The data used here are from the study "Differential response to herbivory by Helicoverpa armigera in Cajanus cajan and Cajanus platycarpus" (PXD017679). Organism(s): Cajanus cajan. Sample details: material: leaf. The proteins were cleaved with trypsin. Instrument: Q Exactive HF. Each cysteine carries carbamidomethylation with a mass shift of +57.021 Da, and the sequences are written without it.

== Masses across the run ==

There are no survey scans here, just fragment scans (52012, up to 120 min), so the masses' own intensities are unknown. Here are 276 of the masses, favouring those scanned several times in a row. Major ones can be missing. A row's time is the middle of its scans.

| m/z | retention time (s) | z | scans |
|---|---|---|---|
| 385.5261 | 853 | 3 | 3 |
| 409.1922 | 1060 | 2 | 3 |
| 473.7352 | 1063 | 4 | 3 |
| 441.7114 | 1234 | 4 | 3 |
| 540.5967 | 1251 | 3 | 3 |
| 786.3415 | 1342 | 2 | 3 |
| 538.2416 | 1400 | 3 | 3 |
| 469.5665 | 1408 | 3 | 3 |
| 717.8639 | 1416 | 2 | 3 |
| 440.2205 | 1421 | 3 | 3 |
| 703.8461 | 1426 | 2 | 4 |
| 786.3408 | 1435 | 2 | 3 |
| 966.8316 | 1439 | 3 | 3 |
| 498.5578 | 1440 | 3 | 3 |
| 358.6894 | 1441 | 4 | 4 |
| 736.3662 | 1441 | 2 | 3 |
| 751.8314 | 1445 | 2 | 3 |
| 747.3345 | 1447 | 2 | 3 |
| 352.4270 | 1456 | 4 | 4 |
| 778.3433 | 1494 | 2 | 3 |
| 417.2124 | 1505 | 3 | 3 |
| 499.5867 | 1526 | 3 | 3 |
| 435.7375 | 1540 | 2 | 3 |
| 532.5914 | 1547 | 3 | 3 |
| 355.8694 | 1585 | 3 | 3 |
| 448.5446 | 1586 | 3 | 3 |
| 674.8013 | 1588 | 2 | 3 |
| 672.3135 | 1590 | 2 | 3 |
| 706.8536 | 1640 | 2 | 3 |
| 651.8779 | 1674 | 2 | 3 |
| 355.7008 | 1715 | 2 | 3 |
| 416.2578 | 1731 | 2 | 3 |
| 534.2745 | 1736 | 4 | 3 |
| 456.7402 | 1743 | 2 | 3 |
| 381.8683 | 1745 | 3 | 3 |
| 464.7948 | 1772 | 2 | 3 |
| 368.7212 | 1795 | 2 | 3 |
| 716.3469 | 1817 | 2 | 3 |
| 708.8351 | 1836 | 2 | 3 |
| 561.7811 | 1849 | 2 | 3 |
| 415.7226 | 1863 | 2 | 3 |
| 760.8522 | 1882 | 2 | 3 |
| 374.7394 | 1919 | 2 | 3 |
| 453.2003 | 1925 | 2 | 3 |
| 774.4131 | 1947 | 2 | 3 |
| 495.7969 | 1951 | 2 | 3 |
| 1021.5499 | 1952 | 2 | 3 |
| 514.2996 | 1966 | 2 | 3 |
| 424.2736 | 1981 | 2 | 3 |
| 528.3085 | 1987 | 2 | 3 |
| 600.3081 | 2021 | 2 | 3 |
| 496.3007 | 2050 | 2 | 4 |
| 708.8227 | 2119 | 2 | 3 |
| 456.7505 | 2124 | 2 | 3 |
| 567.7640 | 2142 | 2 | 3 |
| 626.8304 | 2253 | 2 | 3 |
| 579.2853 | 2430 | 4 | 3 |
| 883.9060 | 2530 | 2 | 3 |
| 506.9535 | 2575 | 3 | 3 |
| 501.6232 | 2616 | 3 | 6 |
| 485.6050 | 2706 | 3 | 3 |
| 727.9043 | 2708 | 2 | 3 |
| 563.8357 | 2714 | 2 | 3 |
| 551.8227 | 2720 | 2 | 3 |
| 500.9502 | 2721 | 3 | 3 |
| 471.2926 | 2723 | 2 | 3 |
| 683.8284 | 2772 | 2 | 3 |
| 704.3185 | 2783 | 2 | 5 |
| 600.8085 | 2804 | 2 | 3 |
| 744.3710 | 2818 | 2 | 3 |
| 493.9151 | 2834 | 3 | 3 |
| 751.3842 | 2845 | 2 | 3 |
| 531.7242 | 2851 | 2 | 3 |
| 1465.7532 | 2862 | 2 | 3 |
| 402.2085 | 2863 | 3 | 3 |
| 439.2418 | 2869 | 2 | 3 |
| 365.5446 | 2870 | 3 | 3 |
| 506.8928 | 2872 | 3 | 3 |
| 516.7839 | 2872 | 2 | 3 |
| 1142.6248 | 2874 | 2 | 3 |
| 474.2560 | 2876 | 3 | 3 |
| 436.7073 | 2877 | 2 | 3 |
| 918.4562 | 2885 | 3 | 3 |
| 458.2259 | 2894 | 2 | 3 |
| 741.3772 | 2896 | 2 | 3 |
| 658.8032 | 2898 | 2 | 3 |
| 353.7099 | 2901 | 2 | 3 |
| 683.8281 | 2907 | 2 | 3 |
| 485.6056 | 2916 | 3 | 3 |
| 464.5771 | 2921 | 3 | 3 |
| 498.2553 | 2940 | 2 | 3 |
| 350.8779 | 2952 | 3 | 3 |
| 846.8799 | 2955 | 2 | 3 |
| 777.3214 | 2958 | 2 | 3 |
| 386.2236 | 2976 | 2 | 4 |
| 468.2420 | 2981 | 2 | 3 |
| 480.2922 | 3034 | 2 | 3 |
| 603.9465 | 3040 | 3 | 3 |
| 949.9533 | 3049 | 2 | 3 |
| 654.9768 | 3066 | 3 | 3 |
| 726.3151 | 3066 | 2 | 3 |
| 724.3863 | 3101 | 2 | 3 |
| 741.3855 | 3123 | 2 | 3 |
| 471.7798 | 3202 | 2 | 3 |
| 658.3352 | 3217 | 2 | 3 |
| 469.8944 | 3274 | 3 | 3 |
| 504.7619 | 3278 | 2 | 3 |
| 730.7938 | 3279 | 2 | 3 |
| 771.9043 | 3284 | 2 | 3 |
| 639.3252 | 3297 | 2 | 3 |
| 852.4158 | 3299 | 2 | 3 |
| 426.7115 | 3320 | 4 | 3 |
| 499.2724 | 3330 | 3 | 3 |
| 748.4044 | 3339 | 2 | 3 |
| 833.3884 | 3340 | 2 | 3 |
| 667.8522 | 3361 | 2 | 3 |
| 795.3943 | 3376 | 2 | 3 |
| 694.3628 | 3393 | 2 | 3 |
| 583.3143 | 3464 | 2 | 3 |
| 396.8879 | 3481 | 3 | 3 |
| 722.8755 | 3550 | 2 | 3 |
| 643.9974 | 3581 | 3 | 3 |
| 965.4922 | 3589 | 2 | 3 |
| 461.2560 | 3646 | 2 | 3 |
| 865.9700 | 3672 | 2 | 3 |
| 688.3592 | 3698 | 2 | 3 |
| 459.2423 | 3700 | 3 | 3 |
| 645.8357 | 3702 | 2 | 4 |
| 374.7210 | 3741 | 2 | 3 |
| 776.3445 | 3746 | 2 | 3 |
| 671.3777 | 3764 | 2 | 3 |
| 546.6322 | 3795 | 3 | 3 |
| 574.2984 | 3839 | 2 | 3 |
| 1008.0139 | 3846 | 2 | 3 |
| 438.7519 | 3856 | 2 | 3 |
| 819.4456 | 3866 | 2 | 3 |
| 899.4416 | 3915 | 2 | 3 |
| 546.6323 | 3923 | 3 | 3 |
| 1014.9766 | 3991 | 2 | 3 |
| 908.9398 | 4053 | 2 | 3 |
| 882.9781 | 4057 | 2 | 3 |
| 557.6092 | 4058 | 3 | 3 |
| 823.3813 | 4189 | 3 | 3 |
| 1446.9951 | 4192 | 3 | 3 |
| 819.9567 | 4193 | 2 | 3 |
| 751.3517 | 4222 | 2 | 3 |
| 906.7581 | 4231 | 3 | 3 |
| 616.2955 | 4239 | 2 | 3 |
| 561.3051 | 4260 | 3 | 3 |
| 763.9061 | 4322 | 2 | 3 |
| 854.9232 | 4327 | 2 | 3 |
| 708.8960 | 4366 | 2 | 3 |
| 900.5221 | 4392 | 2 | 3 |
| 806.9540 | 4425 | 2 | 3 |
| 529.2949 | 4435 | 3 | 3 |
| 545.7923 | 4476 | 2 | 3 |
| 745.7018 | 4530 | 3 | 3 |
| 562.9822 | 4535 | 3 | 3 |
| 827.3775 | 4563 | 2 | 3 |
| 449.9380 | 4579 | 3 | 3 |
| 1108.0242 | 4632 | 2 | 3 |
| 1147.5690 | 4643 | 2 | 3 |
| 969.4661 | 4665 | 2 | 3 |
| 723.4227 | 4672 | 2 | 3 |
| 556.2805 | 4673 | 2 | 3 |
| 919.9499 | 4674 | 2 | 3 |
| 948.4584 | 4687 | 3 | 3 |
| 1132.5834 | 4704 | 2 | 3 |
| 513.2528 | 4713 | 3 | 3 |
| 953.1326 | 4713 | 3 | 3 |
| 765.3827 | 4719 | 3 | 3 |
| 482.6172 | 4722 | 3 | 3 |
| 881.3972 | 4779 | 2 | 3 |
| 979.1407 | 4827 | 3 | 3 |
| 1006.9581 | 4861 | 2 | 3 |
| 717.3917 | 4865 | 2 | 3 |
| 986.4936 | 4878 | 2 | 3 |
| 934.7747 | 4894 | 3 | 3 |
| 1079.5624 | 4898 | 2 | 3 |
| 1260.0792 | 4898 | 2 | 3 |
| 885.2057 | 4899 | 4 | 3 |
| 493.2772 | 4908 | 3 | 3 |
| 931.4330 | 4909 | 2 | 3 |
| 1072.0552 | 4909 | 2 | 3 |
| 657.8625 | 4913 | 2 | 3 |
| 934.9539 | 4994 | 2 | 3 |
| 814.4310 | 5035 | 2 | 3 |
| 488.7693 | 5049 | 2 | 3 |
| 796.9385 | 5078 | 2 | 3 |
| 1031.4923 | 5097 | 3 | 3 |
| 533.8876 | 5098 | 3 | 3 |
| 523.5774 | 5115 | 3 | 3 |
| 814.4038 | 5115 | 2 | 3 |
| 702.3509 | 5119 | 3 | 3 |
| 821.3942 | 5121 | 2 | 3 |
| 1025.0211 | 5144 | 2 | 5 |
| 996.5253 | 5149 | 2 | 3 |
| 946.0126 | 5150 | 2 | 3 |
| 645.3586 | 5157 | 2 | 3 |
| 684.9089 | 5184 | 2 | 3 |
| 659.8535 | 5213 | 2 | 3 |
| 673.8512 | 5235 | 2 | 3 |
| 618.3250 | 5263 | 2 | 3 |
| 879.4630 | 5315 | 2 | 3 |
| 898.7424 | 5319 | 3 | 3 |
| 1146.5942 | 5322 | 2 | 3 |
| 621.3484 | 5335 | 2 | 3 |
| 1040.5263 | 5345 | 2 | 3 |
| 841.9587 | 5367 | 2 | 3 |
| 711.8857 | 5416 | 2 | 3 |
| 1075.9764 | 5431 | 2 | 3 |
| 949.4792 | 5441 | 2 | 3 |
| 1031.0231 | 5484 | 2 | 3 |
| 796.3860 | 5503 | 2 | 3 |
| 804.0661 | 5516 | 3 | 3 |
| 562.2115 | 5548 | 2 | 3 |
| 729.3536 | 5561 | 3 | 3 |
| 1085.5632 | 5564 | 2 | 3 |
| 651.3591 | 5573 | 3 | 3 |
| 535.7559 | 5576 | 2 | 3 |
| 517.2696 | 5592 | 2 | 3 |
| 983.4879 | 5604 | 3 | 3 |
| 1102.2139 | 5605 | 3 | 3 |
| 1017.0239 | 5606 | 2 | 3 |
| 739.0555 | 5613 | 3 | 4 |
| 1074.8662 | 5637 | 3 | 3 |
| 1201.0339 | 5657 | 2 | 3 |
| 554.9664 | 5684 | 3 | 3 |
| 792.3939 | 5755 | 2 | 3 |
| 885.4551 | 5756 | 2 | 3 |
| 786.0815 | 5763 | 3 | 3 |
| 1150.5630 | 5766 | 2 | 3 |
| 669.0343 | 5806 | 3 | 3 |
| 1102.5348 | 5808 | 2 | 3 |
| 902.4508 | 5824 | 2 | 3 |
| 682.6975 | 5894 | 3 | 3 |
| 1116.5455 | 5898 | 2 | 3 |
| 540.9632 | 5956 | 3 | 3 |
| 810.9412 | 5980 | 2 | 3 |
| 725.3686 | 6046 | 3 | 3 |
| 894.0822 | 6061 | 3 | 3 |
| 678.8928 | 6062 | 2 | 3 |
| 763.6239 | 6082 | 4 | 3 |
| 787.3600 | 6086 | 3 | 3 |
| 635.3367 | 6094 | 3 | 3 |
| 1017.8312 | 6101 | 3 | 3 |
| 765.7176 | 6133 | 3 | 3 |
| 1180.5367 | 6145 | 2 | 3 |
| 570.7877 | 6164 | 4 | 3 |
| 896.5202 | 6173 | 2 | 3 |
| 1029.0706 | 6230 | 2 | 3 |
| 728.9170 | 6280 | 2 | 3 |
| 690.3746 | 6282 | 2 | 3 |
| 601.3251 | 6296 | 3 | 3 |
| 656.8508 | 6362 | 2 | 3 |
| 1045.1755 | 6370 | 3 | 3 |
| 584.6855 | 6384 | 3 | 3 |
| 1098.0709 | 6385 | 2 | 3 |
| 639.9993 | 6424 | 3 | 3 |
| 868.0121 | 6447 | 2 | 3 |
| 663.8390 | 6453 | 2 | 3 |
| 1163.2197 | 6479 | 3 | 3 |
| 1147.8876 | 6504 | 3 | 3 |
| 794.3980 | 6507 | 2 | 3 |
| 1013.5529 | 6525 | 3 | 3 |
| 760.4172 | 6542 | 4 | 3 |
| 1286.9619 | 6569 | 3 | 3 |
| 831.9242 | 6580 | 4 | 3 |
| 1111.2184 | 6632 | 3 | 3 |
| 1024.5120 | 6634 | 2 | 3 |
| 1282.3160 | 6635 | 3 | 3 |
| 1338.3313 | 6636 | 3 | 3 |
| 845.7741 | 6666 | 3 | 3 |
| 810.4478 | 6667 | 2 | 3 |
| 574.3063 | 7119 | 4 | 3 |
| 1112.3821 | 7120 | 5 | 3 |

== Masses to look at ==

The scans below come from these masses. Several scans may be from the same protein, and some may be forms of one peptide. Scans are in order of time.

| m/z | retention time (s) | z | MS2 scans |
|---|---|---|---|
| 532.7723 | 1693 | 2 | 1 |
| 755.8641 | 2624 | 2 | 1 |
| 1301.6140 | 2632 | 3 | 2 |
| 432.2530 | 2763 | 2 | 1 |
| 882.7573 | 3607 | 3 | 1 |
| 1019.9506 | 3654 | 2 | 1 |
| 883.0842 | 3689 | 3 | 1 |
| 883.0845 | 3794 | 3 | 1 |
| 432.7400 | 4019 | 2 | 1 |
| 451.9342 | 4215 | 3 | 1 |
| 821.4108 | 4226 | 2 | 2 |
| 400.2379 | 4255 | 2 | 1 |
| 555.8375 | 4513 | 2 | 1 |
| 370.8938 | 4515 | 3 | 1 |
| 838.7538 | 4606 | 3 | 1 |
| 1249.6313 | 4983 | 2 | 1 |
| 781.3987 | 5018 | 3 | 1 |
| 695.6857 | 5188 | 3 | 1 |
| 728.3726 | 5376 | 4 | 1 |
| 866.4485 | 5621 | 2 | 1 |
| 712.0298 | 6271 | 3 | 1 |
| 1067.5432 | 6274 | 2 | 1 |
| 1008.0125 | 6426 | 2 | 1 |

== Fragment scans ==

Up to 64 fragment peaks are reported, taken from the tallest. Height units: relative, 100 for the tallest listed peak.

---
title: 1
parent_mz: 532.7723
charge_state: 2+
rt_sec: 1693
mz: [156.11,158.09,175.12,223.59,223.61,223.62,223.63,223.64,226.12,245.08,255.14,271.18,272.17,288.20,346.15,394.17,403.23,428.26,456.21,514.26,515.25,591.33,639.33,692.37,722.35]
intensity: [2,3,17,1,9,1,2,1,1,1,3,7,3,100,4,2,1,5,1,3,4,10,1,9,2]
Match: EDKTYGVPR
Match probability: 99%
From: Guanine nucleotide-binding protein subunit beta-like protein (KK1_023814, A0A151TK95)
Matched peaks:
- 175.12: y1
- 272.17: y2
- 428.26: y4
- 591.33: y5
- 692.37: y6
- 245.08: b2
- 158.09: y1-NH3
- 255.14: y2-NH3
- 456.21: b4-H2O

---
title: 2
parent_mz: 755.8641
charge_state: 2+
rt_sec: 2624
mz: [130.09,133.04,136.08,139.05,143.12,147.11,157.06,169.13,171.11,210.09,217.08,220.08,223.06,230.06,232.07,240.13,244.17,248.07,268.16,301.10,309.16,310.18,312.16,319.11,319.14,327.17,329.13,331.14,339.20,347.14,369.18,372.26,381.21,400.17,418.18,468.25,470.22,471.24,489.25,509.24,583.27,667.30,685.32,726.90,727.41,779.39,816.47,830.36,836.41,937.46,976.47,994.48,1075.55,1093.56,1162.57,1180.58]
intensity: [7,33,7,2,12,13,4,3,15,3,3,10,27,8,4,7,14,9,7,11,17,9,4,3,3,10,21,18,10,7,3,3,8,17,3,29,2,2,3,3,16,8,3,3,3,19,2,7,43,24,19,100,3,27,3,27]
Match: VACSVGTGPVDSAYK
Match probability: 99%
From: 2-isopropylmalate synthase (KK1_008131, A0A151U7Z0)
Matched peaks:
- 147.11: y1
- 310.18: y2
- 381.21: y3
- 468.25: y4
- 583.27: y5
- 779.39: y7
- 836.41: y8
- 937.46: y9
- 994.48: y10
- 1093.56: y11
- 1180.58: y12
- 171.11: b2
- 331.14: b3
- 418.18: b4
- 130.09: y1-NH3
- 976.47: y10-H2O
- 1075.55: y11-H2O
- 1162.57: y12-H2O
- 400.17: b4-H2O
- 143.12: a2
- 220.08: int(CS-CO)
- 230.06: int(CS-H2O)
- 232.07: int(AC)
- 248.07: int(CS)
- 301.10: int(ACS-H2O)
- 312.16: int(PVD)
- 319.11: int(ACS)
- 329.13: int(CSV-H2O)
- 347.14: int(CSV)
- 369.18: int(GPVD)
- 470.22: int(PVDSA)
- 133.04: immonium C(cam)
- 136.08: immonium Y

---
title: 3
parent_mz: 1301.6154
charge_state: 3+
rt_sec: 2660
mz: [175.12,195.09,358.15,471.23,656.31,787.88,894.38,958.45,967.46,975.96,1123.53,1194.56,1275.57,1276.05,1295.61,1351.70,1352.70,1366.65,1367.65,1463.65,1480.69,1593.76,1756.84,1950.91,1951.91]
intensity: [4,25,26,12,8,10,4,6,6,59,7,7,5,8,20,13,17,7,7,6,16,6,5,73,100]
Match: unidentified

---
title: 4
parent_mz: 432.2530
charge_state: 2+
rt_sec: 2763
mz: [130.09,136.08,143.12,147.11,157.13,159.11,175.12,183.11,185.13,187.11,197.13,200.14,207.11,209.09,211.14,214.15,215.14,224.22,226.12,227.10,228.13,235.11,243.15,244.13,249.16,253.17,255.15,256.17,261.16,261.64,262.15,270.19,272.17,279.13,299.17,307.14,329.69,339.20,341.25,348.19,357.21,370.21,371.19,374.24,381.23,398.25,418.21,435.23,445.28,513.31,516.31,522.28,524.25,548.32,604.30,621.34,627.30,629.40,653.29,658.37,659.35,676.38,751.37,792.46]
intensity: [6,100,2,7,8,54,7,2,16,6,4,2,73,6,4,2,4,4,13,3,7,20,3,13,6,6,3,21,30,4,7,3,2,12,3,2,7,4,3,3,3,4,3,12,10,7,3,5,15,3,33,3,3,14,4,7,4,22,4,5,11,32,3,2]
Match: AYIAALNK
Match probability: 99%
From: 2-isopropylmalate synthase (KK1_008131, A0A151U7Z0)
Matched peaks:
- 147.11: y1
- 261.16: y2
- 374.24: y3
- 445.28: y4
- 516.31: y5
- 629.40: y6
- 792.46: y7
- 235.11: b2
- 348.19: b3
- 130.09: y1-NH3
- 243.15: y2-H2O
- 244.13: y2-NH3
- 357.21: y3-NH3
- 207.11: a2
- 157.13: int(IA-CO)
- 185.13: int(IA)
- 200.14: int(LN-CO)
- 228.13: int(LN)
- 256.17: int(IAA)
- 299.17: int(ALN)
- 370.21: int(AALN)
- 136.08: immonium Y

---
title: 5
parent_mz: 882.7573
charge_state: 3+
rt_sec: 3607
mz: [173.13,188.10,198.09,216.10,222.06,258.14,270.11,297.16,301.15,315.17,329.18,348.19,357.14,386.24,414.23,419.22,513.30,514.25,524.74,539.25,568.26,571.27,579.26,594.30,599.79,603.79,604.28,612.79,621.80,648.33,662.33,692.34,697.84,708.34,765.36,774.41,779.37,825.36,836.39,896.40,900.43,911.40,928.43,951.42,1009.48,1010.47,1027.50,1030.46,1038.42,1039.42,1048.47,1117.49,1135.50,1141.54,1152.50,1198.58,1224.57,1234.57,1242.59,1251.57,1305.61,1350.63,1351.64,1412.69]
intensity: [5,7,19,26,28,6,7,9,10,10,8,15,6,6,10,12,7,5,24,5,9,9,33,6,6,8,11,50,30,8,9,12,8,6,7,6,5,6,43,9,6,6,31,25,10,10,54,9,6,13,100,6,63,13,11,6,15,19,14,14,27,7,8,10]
Match: NTLAGHNGYVNTVAVSPDGSLCASGGK
Match probability: 99%
From: Guanine nucleotide-binding protein subunit beta-like protein (KK1_023814, A0A151TK95)
Matched peaks:
- 348.19: y4
- 419.22: y5
- 579.26: y6
- 692.34: y7
- 779.37: y8
- 836.39: y9
- 951.42: y10
- 1048.47: y11
- 524.74: y11²⁺
- 1135.50: y12
- 568.26: y12²⁺
- 1234.57: y13
- 1305.61: y14
- 216.10: b2
- 329.18: b3
- 594.30: b6
- 708.34: b7
- 765.36: b8
- 928.43: b9
- 1027.50: b10
- 514.25: b10²⁺
- 1141.54: b11
- 571.27: b11²⁺
- 1242.59: b12
- 621.80: b12²⁺
- 1412.69: b14
- 1030.46: y11-H2O
- 1117.49: y12-H2O
- 198.09: b2-H2O
- 911.40: b9-NH3
- 1009.48: b10-H2O
- 1010.47: b10-NH3
- 1224.57: b12-H2O
- 612.79: b12-H2O²⁺
- 662.33: b13-H2O²⁺
- 697.84: b14-H2O²⁺
- 188.10: a2
- 900.43: a9
- 258.14: int(AVS)
- 270.11: int(PDG)
- 297.16: int(VNT-H2O)
- 315.17: int(VNT)
- 357.14: int(SPDG)
- 414.23: int(VNTV)

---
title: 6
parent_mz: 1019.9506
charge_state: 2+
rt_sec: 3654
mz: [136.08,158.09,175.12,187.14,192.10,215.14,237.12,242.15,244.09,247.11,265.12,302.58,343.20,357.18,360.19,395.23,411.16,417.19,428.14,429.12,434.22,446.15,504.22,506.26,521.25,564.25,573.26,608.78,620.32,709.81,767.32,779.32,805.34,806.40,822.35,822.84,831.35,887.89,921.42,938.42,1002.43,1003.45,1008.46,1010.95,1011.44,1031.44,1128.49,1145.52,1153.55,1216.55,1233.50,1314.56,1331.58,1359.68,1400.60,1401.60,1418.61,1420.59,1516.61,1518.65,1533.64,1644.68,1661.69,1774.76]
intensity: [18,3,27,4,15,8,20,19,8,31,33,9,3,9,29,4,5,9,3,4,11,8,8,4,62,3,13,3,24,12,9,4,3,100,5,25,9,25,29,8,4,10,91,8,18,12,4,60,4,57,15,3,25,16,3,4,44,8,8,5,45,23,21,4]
Match: YTIQDSDAHSDWVSCVR
Match probability: 99%
From: Guanine nucleotide-binding protein subunit beta-like protein (KK1_023814, A0A151TK95)
Matched peaks:
- 175.12: y1
- 434.22: y3
- 521.25: y4
- 620.32: y5
- 806.40: y6
- 921.42: y7
- 1008.46: y8
- 1145.52: y9
- 573.26: y9²⁺
- 1216.55: y10
- 608.78: y10²⁺
- 1331.58: y11
- 1418.61: y12
- 709.81: y12²⁺
- 1533.64: y13
- 767.32: y13²⁺
- 1661.69: y14
- 831.35: y14²⁺
- 887.89: y15²⁺
- 938.42: y16²⁺
- 265.12: b2
- 506.26: b4
- 1031.44: b9
- 1233.50: b11
- 1518.65: b13
- 158.09: y1-NH3
- 417.19: y3-NH3
- 504.22: y4-NH3
- 1128.49: y9-NH3
- 564.25: y9-H2O²⁺
- 1314.56: y11-NH3
- 1400.60: y12-H2O
- 1516.61: y13-NH3
- 1644.68: y14-NH3
- 822.35: y14-H2O²⁺
- 822.84: y14-NH3²⁺
- 247.11: b2-H2O
- 360.19: b3-H2O
- 805.34: b7-H2O
- 237.12: a2
- 1003.45: a9
- 1010.95: parent-H2O²⁺
- 1011.44: parent-NH3²⁺
- 187.14: int(TI-CO)
- 215.14: int(TI)
- 242.15: int(IQ)
- 244.09: int(QD)
- 343.20: int(TIQ)
- 357.18: int(IQD)
- 411.16: int(SDAH)
- 446.15: int(QDSD)
- 136.08: immonium Y
- 1401.60: y12-H2O 13C

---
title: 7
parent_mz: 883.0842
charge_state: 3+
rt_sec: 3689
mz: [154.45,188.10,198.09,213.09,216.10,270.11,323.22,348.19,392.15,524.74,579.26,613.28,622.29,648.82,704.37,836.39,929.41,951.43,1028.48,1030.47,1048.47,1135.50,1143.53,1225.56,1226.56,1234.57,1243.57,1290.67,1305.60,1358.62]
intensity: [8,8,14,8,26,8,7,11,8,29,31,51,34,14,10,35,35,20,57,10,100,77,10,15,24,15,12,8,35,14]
Relative to scan 5, the neutral mass is about 0.98 Da heavier. Shared peaks include scan 5's y6, y9, y10, y11, y11²⁺, y12, y13 and y14. Shifted by that mass, divided by the ion's charge: scan 5's b9 to 929.41, b10 to 1028.48, b12 to 1243.57, b12²⁺ to 622.29.
Match: NTLAGHN[Deamidated]GYVNTVAVSPDGSLCASGGK
Match probability: 80%
From: Guanine nucleotide-binding protein subunit beta-like protein (KK1_023814, A0A151TK95), if the peptide is right
Matched peaks:
- 348.19: y4
- 579.26: y6
- 836.39: y9
- 951.43: y10
- 1048.47: y11
- 524.74: y11²⁺
- 1135.50: y12
- 1234.57: y13
- 1305.60: y14
- 216.10: b2
- 929.41: b9
- 1028.48: b10
- 1243.57: b12
- 622.29: b12²⁺
- 1030.47: y11-H2O
- 198.09: b2-H2O
- 1225.56: b12-H2O
- 613.28: b12-H2O²⁺
- 188.10: a2
- 213.09: int(PD)
- 270.11: int(PDG)

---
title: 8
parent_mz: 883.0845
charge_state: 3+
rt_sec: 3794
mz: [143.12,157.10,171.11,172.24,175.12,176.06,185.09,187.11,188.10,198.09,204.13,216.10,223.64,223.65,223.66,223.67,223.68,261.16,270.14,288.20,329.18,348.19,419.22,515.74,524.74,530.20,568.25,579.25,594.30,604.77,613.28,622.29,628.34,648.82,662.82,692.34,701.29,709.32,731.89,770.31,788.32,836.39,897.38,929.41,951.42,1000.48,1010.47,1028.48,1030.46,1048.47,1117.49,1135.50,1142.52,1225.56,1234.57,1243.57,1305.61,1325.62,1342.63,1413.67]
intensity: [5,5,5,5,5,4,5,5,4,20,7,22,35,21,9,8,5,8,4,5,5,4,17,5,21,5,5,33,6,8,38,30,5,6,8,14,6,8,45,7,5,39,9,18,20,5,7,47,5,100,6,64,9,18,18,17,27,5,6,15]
Relative to scan 5, the neutral mass is about 0.98 Da heavier. Recurring here: scan 5's y9, y10, y11, y11²⁺, y12, y12²⁺, y13 and y14. Moved by the same mass: that scan's b7 to 709.32, b9 to 929.41, b10 to 1028.48, b11 to 1142.52, b12 to 1243.57.
Match: NTLAGHN[Deamidated]GYVNTVAVSPDGSLCASGGK
Match probability: 98%
From: Guanine nucleotide-binding protein subunit beta-like protein (KK1_023814, A0A151TK95)
Matched peaks:
- 204.13: y2
- 261.16: y3
- 348.19: y4
- 419.22: y5
- 579.25: y6
- 692.34: y7
- 836.39: y9
- 951.42: y10
- 1048.47: y11
- 524.74: y11²⁺
- 1135.50: y12
- 568.25: y12²⁺
- 1234.57: y13
- 1305.61: y14
- 216.10: b2
- 329.18: b3
- 594.30: b6
- 709.32: b7
- 929.41: b9
- 1028.48: b10
- 1142.52: b11
- 1243.57: b12
- 622.29: b12²⁺
- 1342.63: b13
- 1413.67: b14
- 187.11: y2-NH3
- 1030.46: y11-H2O
- 515.74: y11-H2O²⁺
- 1117.49: y12-H2O
- 198.09: b2-H2O
- 1010.47: b10-H2O
- 1225.56: b12-H2O
- 613.28: b12-H2O²⁺
- 1325.62: b13-NH3
- 662.82: b13-H2O²⁺
- 188.10: a2
- 1000.48: a10
- 143.12: int(VA-CO)
- 157.10: int(SP-CO)
- 171.11: int(VA)
- 185.09: int(SP)

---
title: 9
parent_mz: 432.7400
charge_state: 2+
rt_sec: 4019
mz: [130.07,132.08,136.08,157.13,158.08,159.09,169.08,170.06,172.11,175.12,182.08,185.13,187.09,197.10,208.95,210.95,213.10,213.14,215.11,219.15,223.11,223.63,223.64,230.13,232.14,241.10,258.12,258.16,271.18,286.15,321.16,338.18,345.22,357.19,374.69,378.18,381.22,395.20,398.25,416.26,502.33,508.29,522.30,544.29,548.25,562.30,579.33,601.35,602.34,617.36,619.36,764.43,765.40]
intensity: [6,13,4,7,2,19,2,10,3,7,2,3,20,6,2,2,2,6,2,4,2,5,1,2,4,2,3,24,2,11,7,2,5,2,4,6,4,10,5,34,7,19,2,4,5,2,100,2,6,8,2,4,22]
Match: VWAIGRY
Match probability: 99%
From: Guanine nucleotide-binding protein subunit beta-like protein (KK1_023814, A0A151TK95)
Matched peaks:
- 182.08: y1
- 338.18: y2
- 395.20: y3
- 508.29: y4
- 579.33: y5
- 765.40: y6
- 286.15: b2
- 357.19: b3
- 321.16: y2-NH3
- 378.18: y3-NH3
- 562.30: y5-NH3
- 374.69: y6-NH3²⁺
- 258.16: a2
- 157.13: int(AI-CO)
- 185.13: int(AI)
- 230.13: int(WA-CO)
- 258.12: int(WA)
- 398.25: int(AIGR)
- 136.08: immonium Y
- 159.09: immonium W

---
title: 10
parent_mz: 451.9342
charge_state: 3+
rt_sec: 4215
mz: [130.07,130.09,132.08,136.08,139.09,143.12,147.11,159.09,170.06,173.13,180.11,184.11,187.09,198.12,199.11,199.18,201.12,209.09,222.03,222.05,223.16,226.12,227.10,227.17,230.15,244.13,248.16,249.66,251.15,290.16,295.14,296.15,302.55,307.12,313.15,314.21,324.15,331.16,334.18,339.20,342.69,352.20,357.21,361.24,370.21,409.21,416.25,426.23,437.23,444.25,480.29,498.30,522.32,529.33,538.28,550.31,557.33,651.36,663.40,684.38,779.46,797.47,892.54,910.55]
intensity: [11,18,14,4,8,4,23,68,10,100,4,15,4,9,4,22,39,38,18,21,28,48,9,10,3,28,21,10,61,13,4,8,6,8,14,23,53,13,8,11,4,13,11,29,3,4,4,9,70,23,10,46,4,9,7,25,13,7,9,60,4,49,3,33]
Match: DKSIILWHLTK
Match probability: 99%
From: Guanine nucleotide-binding protein subunit beta-like protein (KK1_023814, A0A151TK95)
Matched peaks:
- 147.11: y1
- 248.16: y2
- 361.24: y3
- 498.30: y4
- 249.66: y4²⁺
- 684.38: y5
- 342.69: y5²⁺
- 797.47: y6
- 910.55: y7
- 244.13: b2
- 331.16: b3
- 444.25: b4
- 557.33: b5
- 130.09: y1-NH3
- 230.15: y2-H2O
- 480.29: y4-H2O
- 334.18: y5-NH3²⁺
- 779.46: y6-H2O
- 892.54: y7-H2O
- 226.12: b2-H2O
- 227.10: b2-NH3
- 313.15: b3-H2O
- 426.23: b4-H2O
- 416.25: a4
- 529.33: a5
- 173.13: int(SI-CO)
- 199.18: int(II-CO)
- 201.12: int(SI)
- 223.16: int(HL-CO)
- 227.17: int(II)
- 251.15: int(HL)
- 296.15: int(WH-CO)
- 314.21: int(SII)
- 324.15: int(WH)
- 352.20: int(HLT)
- 437.23: int(LWH)
- 538.28: int(WHLT)
- 550.31: int(ILWH)
- 159.09: immonium W

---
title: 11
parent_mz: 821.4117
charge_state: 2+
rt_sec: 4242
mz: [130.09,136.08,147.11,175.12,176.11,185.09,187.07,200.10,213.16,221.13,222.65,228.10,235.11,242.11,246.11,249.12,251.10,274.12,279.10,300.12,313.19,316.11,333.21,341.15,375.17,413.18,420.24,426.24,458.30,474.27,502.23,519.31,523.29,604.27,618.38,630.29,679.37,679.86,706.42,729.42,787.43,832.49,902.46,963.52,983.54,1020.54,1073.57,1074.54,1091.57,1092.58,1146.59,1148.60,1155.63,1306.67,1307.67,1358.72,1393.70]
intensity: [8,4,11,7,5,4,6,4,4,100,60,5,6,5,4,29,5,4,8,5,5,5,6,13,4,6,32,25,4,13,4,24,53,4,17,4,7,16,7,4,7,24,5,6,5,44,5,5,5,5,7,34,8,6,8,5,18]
Match: TFSGTGAGMDVVVSSVK
Match probability: 99%
From: 2-isopropylmalate synthase (KK1_008131, A0A151U7Z0)
Matched peaks:
- 147.11: y1
- 333.21: y3
- 420.24: y4
- 519.31: y5
- 618.38: y6
- 963.52: y9
- 1020.54: y10
- 1091.57: y11
- 1148.60: y12
- 1306.67: y14
- 1393.70: y15
- 249.12: b2
- 130.09: y1-NH3
- 1073.57: y11-H2O
- 1074.54: y11-NH3
- 375.17: b4-H2O
- 604.27: b7-H2O
- 221.13: a2
- 228.10: int(SGT-H2O)
- 235.11: int(FS)
- 246.11: int(SGT)
- 1092.58: y11 13C
- 1307.67: y14 13C

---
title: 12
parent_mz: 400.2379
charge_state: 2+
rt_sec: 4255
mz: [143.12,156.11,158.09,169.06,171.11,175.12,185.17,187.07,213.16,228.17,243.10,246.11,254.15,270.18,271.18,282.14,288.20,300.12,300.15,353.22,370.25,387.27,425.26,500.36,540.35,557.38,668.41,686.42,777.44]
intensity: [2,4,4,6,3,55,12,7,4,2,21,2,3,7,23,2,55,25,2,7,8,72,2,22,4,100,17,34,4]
Match: [Acetyl]-AEGLVLR
Match probability: 99%
From: Guanine nucleotide-binding protein subunit beta-like protein (KK1_023814, A0A151TK95)
Matched peaks:
- 175.12: y1
- 288.20: y2
- 387.27: y3
- 500.36: y4
- 557.38: y5
- 686.42: y6
- 243.10: b2
- 300.12: b3
- 158.09: y1-NH3
- 271.18: y2-NH3
- 370.25: y3-NH3
- 540.35: y5-NH3
- 668.41: y6-H2O
- 143.12: int(GL-CO)
- 169.06: int(EG-H2O)
- 171.11: int(GL)
- 185.17: int(LV-CO)
- 187.07: int(EG)
- 213.16: int(LV)
- 270.18: int(GLV)
- 282.14: int(EGL-H2O)
- 300.15: int(EGL)

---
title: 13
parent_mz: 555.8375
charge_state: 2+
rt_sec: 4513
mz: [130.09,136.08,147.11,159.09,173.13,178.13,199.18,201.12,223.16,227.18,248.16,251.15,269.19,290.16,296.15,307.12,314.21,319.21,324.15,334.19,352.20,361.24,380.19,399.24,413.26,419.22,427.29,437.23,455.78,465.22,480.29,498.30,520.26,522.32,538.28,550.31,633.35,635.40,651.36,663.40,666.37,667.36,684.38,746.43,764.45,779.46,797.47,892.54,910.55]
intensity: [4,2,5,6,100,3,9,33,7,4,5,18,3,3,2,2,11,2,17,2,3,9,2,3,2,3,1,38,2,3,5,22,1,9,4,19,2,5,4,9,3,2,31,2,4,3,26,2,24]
Against scan 10, the neutral mass is about 243.12 Da lighter. Recurring here: that scan's y1, y2, y3, y4, y5, y6 and y7. Moved by the same mass: scan 10's b4 to 201.12 (b2 here), b5 to 314.21 (b3 here).
Match: SIILWHLTK
Match probability: 99%
From: Guanine nucleotide-binding protein subunit beta-like protein (KK1_023814, A0A151TK95)
Matched peaks:
- 147.11: y1
- 248.16: y2
- 361.24: y3
- 498.30: y4
- 684.38: y5
- 797.47: y6
- 399.24: y6²⁺
- 910.55: y7
- 455.78: y7²⁺
- 201.12: b2
- 314.21: b3
- 427.29: b4
- 130.09: y1-NH3
- 480.29: y4-H2O
- 666.37: y5-H2O
- 667.36: y5-NH3
- 334.19: y5-NH3²⁺
- 779.46: y6-H2O
- 892.54: y7-H2O
- 173.13: a2
- 199.18: int(II-CO)
- 223.16: int(HL-CO)
- 227.18: int(II)
- 251.15: int(HL)
- 296.15: int(WH-CO)
- 324.15: int(WH)
- 352.20: int(HLT)
- 413.26: int(ILW)
- 437.23: int(LWH)
- 538.28: int(WHLT)
- 550.31: int(ILWH)
- 159.09: immonium W

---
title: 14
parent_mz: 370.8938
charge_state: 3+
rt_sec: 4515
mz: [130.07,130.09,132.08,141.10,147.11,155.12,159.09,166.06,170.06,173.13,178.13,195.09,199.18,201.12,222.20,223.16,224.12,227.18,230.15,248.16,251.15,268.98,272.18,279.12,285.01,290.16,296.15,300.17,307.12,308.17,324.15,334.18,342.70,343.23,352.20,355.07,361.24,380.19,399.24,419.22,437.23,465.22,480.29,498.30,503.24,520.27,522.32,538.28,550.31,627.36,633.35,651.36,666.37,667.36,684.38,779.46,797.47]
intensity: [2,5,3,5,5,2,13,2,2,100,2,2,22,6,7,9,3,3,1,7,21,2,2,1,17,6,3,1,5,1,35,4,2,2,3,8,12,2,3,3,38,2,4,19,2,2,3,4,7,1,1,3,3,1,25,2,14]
Same neutral mass as scan 13, in a different charge state and at about the same time. Recurring here: scan 13's b2, y1, y2, y3, y4, y5, y6 and y6²⁺.
Match: SIILWHLTK
Match probability: 99%
From: Guanine nucleotide-binding protein subunit beta-like protein (KK1_023814, A0A151TK95)
Matched peaks:
- 147.11: y1
- 248.16: y2
- 361.24: y3
- 498.30: y4
- 684.38: y5
- 342.70: y5²⁺
- 797.47: y6
- 399.24: y6²⁺
- 201.12: b2
- 130.09: y1-NH3
- 230.15: y2-H2O
- 343.23: y3-H2O
- 480.29: y4-H2O
- 666.37: y5-H2O
- 667.36: y5-NH3
- 334.18: y5-NH3²⁺
- 779.46: y6-H2O
- 173.13: a2
- 199.18: int(II-CO)
- 223.16: int(HL-CO)
- 227.18: int(II)
- 251.15: int(HL)
- 272.18: int(LW-CO)
- 296.15: int(WH-CO)
- 300.17: int(LW)
- 324.15: int(WH)
- 352.20: int(HLT)
- 437.23: int(LWH)
- 538.28: int(WHLT)
- 550.31: int(ILWH)
- 159.09: immonium W

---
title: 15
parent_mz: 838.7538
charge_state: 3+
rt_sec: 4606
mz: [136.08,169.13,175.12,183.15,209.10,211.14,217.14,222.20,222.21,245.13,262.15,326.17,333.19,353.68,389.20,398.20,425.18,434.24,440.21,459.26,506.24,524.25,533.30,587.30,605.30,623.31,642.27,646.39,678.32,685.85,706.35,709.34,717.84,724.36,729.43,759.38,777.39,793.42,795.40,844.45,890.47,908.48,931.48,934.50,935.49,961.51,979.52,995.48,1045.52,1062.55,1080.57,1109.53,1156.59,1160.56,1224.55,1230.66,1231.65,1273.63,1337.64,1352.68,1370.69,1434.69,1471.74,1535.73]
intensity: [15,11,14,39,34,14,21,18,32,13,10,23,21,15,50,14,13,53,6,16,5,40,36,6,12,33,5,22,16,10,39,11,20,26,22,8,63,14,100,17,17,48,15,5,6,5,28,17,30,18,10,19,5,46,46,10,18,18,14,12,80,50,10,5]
Match: AHTDVVTAIATPIDNSDM[Oxidation]IVTASR
Match probability: 98%
From: Guanine nucleotide-binding protein subunit beta-like protein (KK1_023814, A0A151TK95)
Matched peaks:
- 175.12: y1
- 262.15: y2
- 333.19: y3
- 434.24: y4
- 533.30: y5
- 646.39: y6
- 793.42: y7
- 995.48: y9
- 1109.53: y10
- 1224.55: y11
- 1337.64: y12
- 1434.69: y13
- 717.84: y13²⁺
- 1535.73: y14
- 209.10: b2
- 425.18: b4
- 524.25: b5
- 623.31: b6
- 724.36: b7
- 795.40: b8
- 398.20: b8²⁺
- 908.48: b9
- 979.52: b10
- 1080.57: b11
- 729.43: y7-CH4SO
- 844.45: y8-CH4SO
- 931.48: y9-CH4SO
- 1045.52: y10-CH4SO
- 1160.56: y11-CH4SO
- 1273.63: y12-CH4SO
- 1370.69: y13-CH4SO
- 685.85: y13-CH4SO²⁺
- 709.34: y13-NH3²⁺
- 1471.74: y14-CH4SO
- 506.24: b5-H2O
- 605.30: b6-H2O
- 706.35: b7-H2O
- 353.68: b7-H2O²⁺
- 777.39: b8-H2O
- 389.20: b8-H2O²⁺
- 890.47: b9-H2O
- 961.51: b10-H2O
- 1062.55: b11-H2O
- 183.15: int(PI-CO)
- 211.14: int(PI)
- 326.17: int(PID)
- 440.21: int(PIDN)
- 642.27: int(PIDNSD)

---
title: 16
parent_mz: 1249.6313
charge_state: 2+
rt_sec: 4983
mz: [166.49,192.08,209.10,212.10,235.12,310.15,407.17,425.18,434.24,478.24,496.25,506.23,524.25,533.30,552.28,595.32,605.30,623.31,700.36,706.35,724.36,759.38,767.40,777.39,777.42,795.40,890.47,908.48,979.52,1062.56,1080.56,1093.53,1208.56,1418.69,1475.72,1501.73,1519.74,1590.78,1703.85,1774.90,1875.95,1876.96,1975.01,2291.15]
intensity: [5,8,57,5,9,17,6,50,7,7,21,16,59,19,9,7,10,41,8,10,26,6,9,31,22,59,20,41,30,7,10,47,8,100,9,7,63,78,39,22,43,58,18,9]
Against scan 15, this peptide measures about 15.99 Da lighter. The peaks in common include that scan's b6, b7, b8, b9, b10, b11, y4 and y5. Shifted by that mass: that scan's y7 to 777.42, y10 to 1093.53, y11 to 1208.56, y13 to 1418.69, y14 to 1519.74.
Match: AHTDVVTAIATPIDNSDMIVTASR
Match probability: 99%
From: Guanine nucleotide-binding protein subunit beta-like protein (KK1_023814, A0A151TK95)
Matched peaks:
- 434.24: y4
- 533.30: y5
- 777.42: y7
- 1093.53: y10
- 1208.56: y11
- 1418.69: y13
- 1519.74: y14
- 1590.78: y15
- 1703.85: y16
- 1774.90: y17
- 1875.95: y18
- 1975.01: y19
- 209.10: b2
- 310.15: b3
- 425.18: b4
- 524.25: b5
- 623.31: b6
- 724.36: b7
- 795.40: b8
- 908.48: b9
- 979.52: b10
- 1080.56: b11
- 1501.73: y14-H2O
- 407.17: b4-H2O
- 506.23: b5-H2O
- 605.30: b6-H2O
- 706.35: b7-H2O
- 777.39: b8-H2O
- 890.47: b9-H2O
- 1062.56: b11-H2O
- 496.25: a5
- 595.32: a6
- 767.40: a8
- 1876.96: y18 13C

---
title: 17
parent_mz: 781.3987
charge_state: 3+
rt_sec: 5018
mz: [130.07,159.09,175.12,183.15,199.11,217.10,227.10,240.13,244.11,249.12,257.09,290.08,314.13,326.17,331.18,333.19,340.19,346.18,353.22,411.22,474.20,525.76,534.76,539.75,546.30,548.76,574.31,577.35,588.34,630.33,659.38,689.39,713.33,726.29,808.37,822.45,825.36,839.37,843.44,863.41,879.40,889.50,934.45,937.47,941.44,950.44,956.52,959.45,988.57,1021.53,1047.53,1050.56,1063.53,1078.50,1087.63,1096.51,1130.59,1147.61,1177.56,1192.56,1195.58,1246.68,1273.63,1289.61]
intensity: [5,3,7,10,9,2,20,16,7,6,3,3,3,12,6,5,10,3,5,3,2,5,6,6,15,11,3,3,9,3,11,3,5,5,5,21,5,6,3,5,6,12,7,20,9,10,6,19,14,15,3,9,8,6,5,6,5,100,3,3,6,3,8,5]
Match: EKLCEAIDHVPLDYLTVGNR
Match probability: 99%
From: Universal stress protein A-like protein (KK1_042172, A0A151R2E3)
Matched peaks:
- 175.12: y1
- 346.18: y3
- 546.30: y5
- 659.38: y6
- 822.45: y7
- 937.47: y8
- 1050.56: y9
- 1147.61: y10
- 574.31: y10²⁺
- 1246.68: y11
- 959.45: b8
- 1096.51: b9
- 548.76: b9²⁺
- 1195.58: b10
- 1130.59: y10-NH3
- 240.13: b2-H2O
- 353.22: b3-H2O
- 713.33: b6-H2O
- 941.44: b8-H2O
- 1078.50: b9-H2O
- 539.75: b9-H2O²⁺
- 1177.56: b10-H2O
- 290.08: int(CE)
- 326.17: int(PLD)
- 474.20: int(LCEA)

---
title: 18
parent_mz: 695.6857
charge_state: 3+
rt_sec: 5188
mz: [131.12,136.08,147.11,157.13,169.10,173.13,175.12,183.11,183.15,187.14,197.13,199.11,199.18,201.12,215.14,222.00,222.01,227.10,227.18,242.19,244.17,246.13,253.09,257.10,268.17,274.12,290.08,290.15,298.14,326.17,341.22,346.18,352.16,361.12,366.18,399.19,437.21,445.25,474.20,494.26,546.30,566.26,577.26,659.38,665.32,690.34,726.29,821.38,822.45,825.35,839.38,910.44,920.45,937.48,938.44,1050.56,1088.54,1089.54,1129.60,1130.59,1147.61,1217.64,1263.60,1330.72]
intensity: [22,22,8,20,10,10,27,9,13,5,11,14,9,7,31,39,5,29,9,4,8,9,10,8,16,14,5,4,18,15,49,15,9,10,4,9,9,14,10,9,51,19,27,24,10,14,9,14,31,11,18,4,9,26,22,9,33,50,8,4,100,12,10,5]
Relative to scan 17, this peptide measures about 257.14 Da lighter. Recurring here: scan 17's y1, y3, y5, y6, y7, y8, y9 and y10. Moved by the same mass: scan 17's b9 to 839.38 (b7 here), b10 to 938.44 (b8 here).
Match: LCEAIDHVPLDYLTVGNR
Match probability: 99%
From: Universal stress protein A-like protein (KK1_042172, A0A151R2E3)
Matched peaks:
- 175.12: y1
- 346.18: y3
- 445.25: y4
- 546.30: y5
- 659.38: y6
- 822.45: y7
- 937.48: y8
- 1050.56: y9
- 1147.61: y10
- 274.12: b2
- 474.20: b4
- 839.38: b7
- 938.44: b8
- 1263.60: b11
- 1129.60: y10-H2O
- 1130.59: y10-NH3
- 246.13: a2
- 326.17: int(PLD)
- 352.16: int(DHV)
- 361.12: int(CEA)
- 366.18: int(IDH)
- 437.21: int(AIDH)
- 136.08: immonium Y

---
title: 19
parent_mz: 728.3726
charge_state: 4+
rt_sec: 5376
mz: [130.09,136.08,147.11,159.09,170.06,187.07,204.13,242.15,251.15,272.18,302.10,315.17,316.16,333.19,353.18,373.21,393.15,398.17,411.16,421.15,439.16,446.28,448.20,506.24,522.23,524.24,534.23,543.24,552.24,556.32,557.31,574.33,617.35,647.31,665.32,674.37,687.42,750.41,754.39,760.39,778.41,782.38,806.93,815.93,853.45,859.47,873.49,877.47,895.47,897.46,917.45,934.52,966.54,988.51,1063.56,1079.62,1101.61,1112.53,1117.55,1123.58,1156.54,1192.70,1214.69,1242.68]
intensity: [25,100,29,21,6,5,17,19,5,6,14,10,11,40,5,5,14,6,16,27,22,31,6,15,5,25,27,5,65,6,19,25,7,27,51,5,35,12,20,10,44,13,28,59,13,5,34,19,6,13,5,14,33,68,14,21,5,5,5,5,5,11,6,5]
Match: DHLILVTVRPEGWNYEDGEIQLWK
Match probability: 90%
From: Universal stress protein A-like protein (KK1_042172, A0A151R2E3)
Matched peaks:
- 147.11: y1
- 333.19: y2
- 446.28: y3
- 574.33: y4
- 687.42: y5
- 873.49: y7
- 988.51: y8
- 1117.55: y9
- 815.93: b14²⁺
- 1112.53: b19²⁺
- 130.09: y1-NH3
- 316.16: y2-NH3
- 556.32: y4-H2O
- 557.31: y4-NH3
- 806.93: b14-H2O²⁺
- 187.07: int(EG)
- 242.15: int(IQ)
- 251.15: int(HL)
- 302.10: int(EDG)
- 136.08: immonium Y
- 159.09: immonium W

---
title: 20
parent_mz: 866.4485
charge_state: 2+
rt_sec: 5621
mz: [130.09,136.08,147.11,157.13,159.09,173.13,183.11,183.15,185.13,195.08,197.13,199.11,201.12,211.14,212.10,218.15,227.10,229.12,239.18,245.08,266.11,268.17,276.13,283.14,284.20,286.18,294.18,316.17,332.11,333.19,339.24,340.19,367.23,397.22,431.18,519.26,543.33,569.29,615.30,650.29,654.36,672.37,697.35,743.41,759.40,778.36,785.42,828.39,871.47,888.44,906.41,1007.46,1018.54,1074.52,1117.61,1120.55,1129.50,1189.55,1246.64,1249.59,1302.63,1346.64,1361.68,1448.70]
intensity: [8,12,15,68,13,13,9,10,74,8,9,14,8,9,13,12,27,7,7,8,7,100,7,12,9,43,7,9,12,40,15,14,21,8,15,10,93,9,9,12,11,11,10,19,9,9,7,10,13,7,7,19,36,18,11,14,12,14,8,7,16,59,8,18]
Match: ALVSDEVFQAEPIWK
Match probability: 99%
From: 2-isopropylmalate synthase (KK1_008131, A0A151U7Z0)
Matched peaks:
- 147.11: y1
- 333.19: y2
- 543.33: y4
- 672.37: y5
- 743.41: y6
- 871.47: y7
- 1018.54: y8
- 1117.61: y9
- 1246.64: y10
- 1361.68: y11
- 1448.70: y12
- 185.13: b2
- 284.20: b3
- 615.30: b6
- 130.09: y1-NH3
- 316.17: y2-NH3
- 654.36: y5-H2O
- 157.13: a2
- 183.15: int(PI-CO)
- 199.11: int(EP-CO)
- 201.12: int(EV-CO)
- 211.14: int(PI)
- 227.10: int(EP)
- 229.12: int(EV)
- 245.08: int(DE)
- 276.13: int(FQ)
- 332.11: int(SDE)
- 340.19: int(EPI)
- 397.22: int(PIW)
- 431.18: int(VSDE)
- 159.09: immonium W

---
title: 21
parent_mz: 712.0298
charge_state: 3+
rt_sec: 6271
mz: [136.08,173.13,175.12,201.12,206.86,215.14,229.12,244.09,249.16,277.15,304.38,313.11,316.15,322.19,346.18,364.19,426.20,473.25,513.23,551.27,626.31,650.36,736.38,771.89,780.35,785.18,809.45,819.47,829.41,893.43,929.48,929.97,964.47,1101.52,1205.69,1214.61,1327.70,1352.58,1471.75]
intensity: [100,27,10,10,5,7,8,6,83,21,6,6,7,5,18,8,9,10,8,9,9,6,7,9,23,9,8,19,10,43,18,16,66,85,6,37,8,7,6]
Match: LYSLDAGSIIHALCFSPNR
Match probability: 99%
From: Guanine nucleotide-binding protein subunit beta-like protein (KK1_023814, A0A151TK95)
Matched peaks:
- 175.12: y1
- 473.25: y4
- 780.35: y6
- 893.43: y7
- 964.47: y8
- 1101.52: y9
- 551.27: y9²⁺
- 1214.61: y10
- 1327.70: y11
- 1471.75: y13
- 736.38: y13²⁺
- 771.89: y14²⁺
- 829.41: y15²⁺
- 929.48: y17²⁺
- 277.15: b2
- 364.19: b3
- 346.18: b3-H2O
- 249.16: a2
- 173.13: int(SL-CO)
- 201.12: int(SL)
- 229.12: int(LD)
- 244.09: int(DAG)
- 316.15: int(SLD)
- 322.19: int(IHA)
- 136.08: immonium Y

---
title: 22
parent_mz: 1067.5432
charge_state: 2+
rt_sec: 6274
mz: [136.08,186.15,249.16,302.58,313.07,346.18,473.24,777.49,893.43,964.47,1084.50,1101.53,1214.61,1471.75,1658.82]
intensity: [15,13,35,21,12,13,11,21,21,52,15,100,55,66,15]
The same neutral mass as scan 21, in a different charge state and at about the same time. The peaks in common include scan 21's y4, y7, y8, y9, y10 and y13.
Match: LYSLDAGSIIHALCFSPNR
Match probability: 90%
From: Guanine nucleotide-binding protein subunit beta-like protein (KK1_023814, A0A151TK95)
Matched peaks:
- 473.24: y4
- 893.43: y7
- 964.47: y8
- 1101.53: y9
- 1214.61: y10
- 1471.75: y13
- 1084.50: y9-NH3
- 346.18: b3-H2O
- 249.16: a2
- 136.08: immonium Y

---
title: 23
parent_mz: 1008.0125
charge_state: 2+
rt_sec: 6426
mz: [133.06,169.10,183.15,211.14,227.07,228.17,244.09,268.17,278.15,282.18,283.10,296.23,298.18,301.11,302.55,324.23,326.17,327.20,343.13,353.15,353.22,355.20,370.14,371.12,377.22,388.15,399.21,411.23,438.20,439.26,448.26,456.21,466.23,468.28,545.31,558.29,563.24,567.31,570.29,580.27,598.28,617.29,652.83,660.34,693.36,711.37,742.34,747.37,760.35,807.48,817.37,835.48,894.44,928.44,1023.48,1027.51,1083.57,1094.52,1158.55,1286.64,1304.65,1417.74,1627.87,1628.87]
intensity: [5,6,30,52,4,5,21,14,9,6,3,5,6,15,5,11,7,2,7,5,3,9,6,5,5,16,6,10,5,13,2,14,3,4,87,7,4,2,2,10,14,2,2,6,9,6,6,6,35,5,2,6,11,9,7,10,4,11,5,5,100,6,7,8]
Match: DQGSPLIPLAEFSDPAVMK
Match probability: 99%
From: Universal stress protein A-like protein (KK1_042172, A0A151R2E3)
Matched peaks:
- 278.15: y2
- 377.22: y3
- 448.26: y4
- 545.31: y5
- 660.34: y6
- 747.37: y7
- 894.44: y8
- 1023.48: y9
- 1094.52: y10
- 1304.65: y12
- 652.83: y12²⁺
- 1417.74: y13
- 1627.87: y15
- 244.09: b2
- 301.11: b3
- 388.15: b4
- 598.28: b6
- 711.37: b7
- 1286.64: y12-H2O
- 227.07: b2-NH3
- 283.10: b3-H2O
- 370.14: b4-H2O
- 371.12: b4-NH3
- 580.27: b6-H2O
- 693.36: b7-H2O
- 570.29: a6
- 169.10: int(PA)
- 183.15: int(PL-CO)
- 211.14: int(PL)
- 268.17: int(PAV)
- 282.18: int(PLA)
- 298.18: int(SPL)
- 324.23: int(PLI)
- 355.20: int(GSPL)
- 399.21: int(PAVM)
- 411.23: int(PLAE)
- 558.29: int(PLAEF)
- 1628.87: y15 13C

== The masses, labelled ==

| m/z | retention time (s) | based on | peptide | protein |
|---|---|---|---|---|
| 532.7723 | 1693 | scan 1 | EDKTYGVPR | Guanine nucleotide-binding protein subunit beta-like protein (A0A151TK95) |
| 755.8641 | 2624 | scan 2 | VACSVGTGPVDSAYK | 2-isopropylmalate synthase (A0A151U7Z0) |
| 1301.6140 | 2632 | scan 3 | no label | - |
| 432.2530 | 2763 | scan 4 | AYIAALNK | 2-isopropylmalate synthase (A0A151U7Z0) |
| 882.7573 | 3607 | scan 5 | NTLAGHNGYVNTVAVSPDGSLCASGGK | Guanine nucleotide-binding protein subunit beta-like protein (A0A151TK95) |
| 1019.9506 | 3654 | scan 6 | YTIQDSDAHSDWVSCVR | Guanine nucleotide-binding protein subunit beta-like protein (A0A151TK95) |
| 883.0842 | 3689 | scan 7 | NTLAGHN[Deamidated]GYVNTVAVSPDGSLCASGGK (uncertain) | Guanine nucleotide-binding protein subunit beta-like protein (A0A151TK95), if the peptide is right |
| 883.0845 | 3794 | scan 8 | NTLAGHN[Deamidated]GYVNTVAVSPDGSLCASGGK | Guanine nucleotide-binding protein subunit beta-like protein (A0A151TK95) |
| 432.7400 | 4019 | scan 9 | VWAIGRY | Guanine nucleotide-binding protein subunit beta-like protein (A0A151TK95) |
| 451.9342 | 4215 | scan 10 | DKSIILWHLTK | Guanine nucleotide-binding protein subunit beta-like protein (A0A151TK95) |
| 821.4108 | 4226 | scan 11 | TFSGTGAGMDVVVSSVK | 2-isopropylmalate synthase (A0A151U7Z0) |
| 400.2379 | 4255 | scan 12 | [Acetyl]-AEGLVLR | Guanine nucleotide-binding protein subunit beta-like protein (A0A151TK95) |
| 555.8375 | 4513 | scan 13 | SIILWHLTK | Guanine nucleotide-binding protein subunit beta-like protein (A0A151TK95) |
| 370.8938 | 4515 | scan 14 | SIILWHLTK | Guanine nucleotide-binding protein subunit beta-like protein (A0A151TK95) |
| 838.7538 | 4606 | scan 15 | AHTDVVTAIATPIDNSDM[Oxidation]IVTASR | Guanine nucleotide-binding protein subunit beta-like protein (A0A151TK95) |
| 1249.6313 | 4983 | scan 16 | AHTDVVTAIATPIDNSDMIVTASR | Guanine nucleotide-binding protein subunit beta-like protein (A0A151TK95) |
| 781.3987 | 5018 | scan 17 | EKLCEAIDHVPLDYLTVGNR | Universal stress protein A-like protein (A0A151R2E3) |
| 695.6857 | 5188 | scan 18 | LCEAIDHVPLDYLTVGNR | Universal stress protein A-like protein (A0A151R2E3) |
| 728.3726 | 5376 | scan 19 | DHLILVTVRPEGWNYEDGEIQLWK | Universal stress protein A-like protein (A0A151R2E3) |
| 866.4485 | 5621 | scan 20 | ALVSDEVFQAEPIWK | 2-isopropylmalate synthase (A0A151U7Z0) |
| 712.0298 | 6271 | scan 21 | LYSLDAGSIIHALCFSPNR | Guanine nucleotide-binding protein subunit beta-like protein (A0A151TK95) |
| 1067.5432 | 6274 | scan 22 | LYSLDAGSIIHALCFSPNR | Guanine nucleotide-binding protein subunit beta-like protein (A0A151TK95) |
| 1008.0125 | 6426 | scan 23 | DQGSPLIPLAEFSDPAVMK | Universal stress protein A-like protein (A0A151R2E3) |

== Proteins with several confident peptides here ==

- Scans 1, 5, 6, 8, 9, 10, 12, 13, 14, 15, 16, 21 and 22: 9 peptides of Guanine nucleotide-binding protein subunit beta-like protein (KK1_023814, A0A151TK95). These scans cover residues 2-8, 13-56, 140-156, 187-213, 228-246 and 318-324 of its 324 residues. Scan 7 may belong here too.
- Scans 2, 4, 11 and 20: 4 peptides of 2-isopropylmalate synthase (KK1_008131, A0A151U7Z0). These scans cover residues 368-382, 411-425 and 482-506 of its 527 residues.
- Scans 17, 18, 19 and 23: 4 peptides of Universal stress protein A-like protein (KK1_042172, A0A151R2E3). These scans cover residues 33-75 and 111-130 of its 165 residues.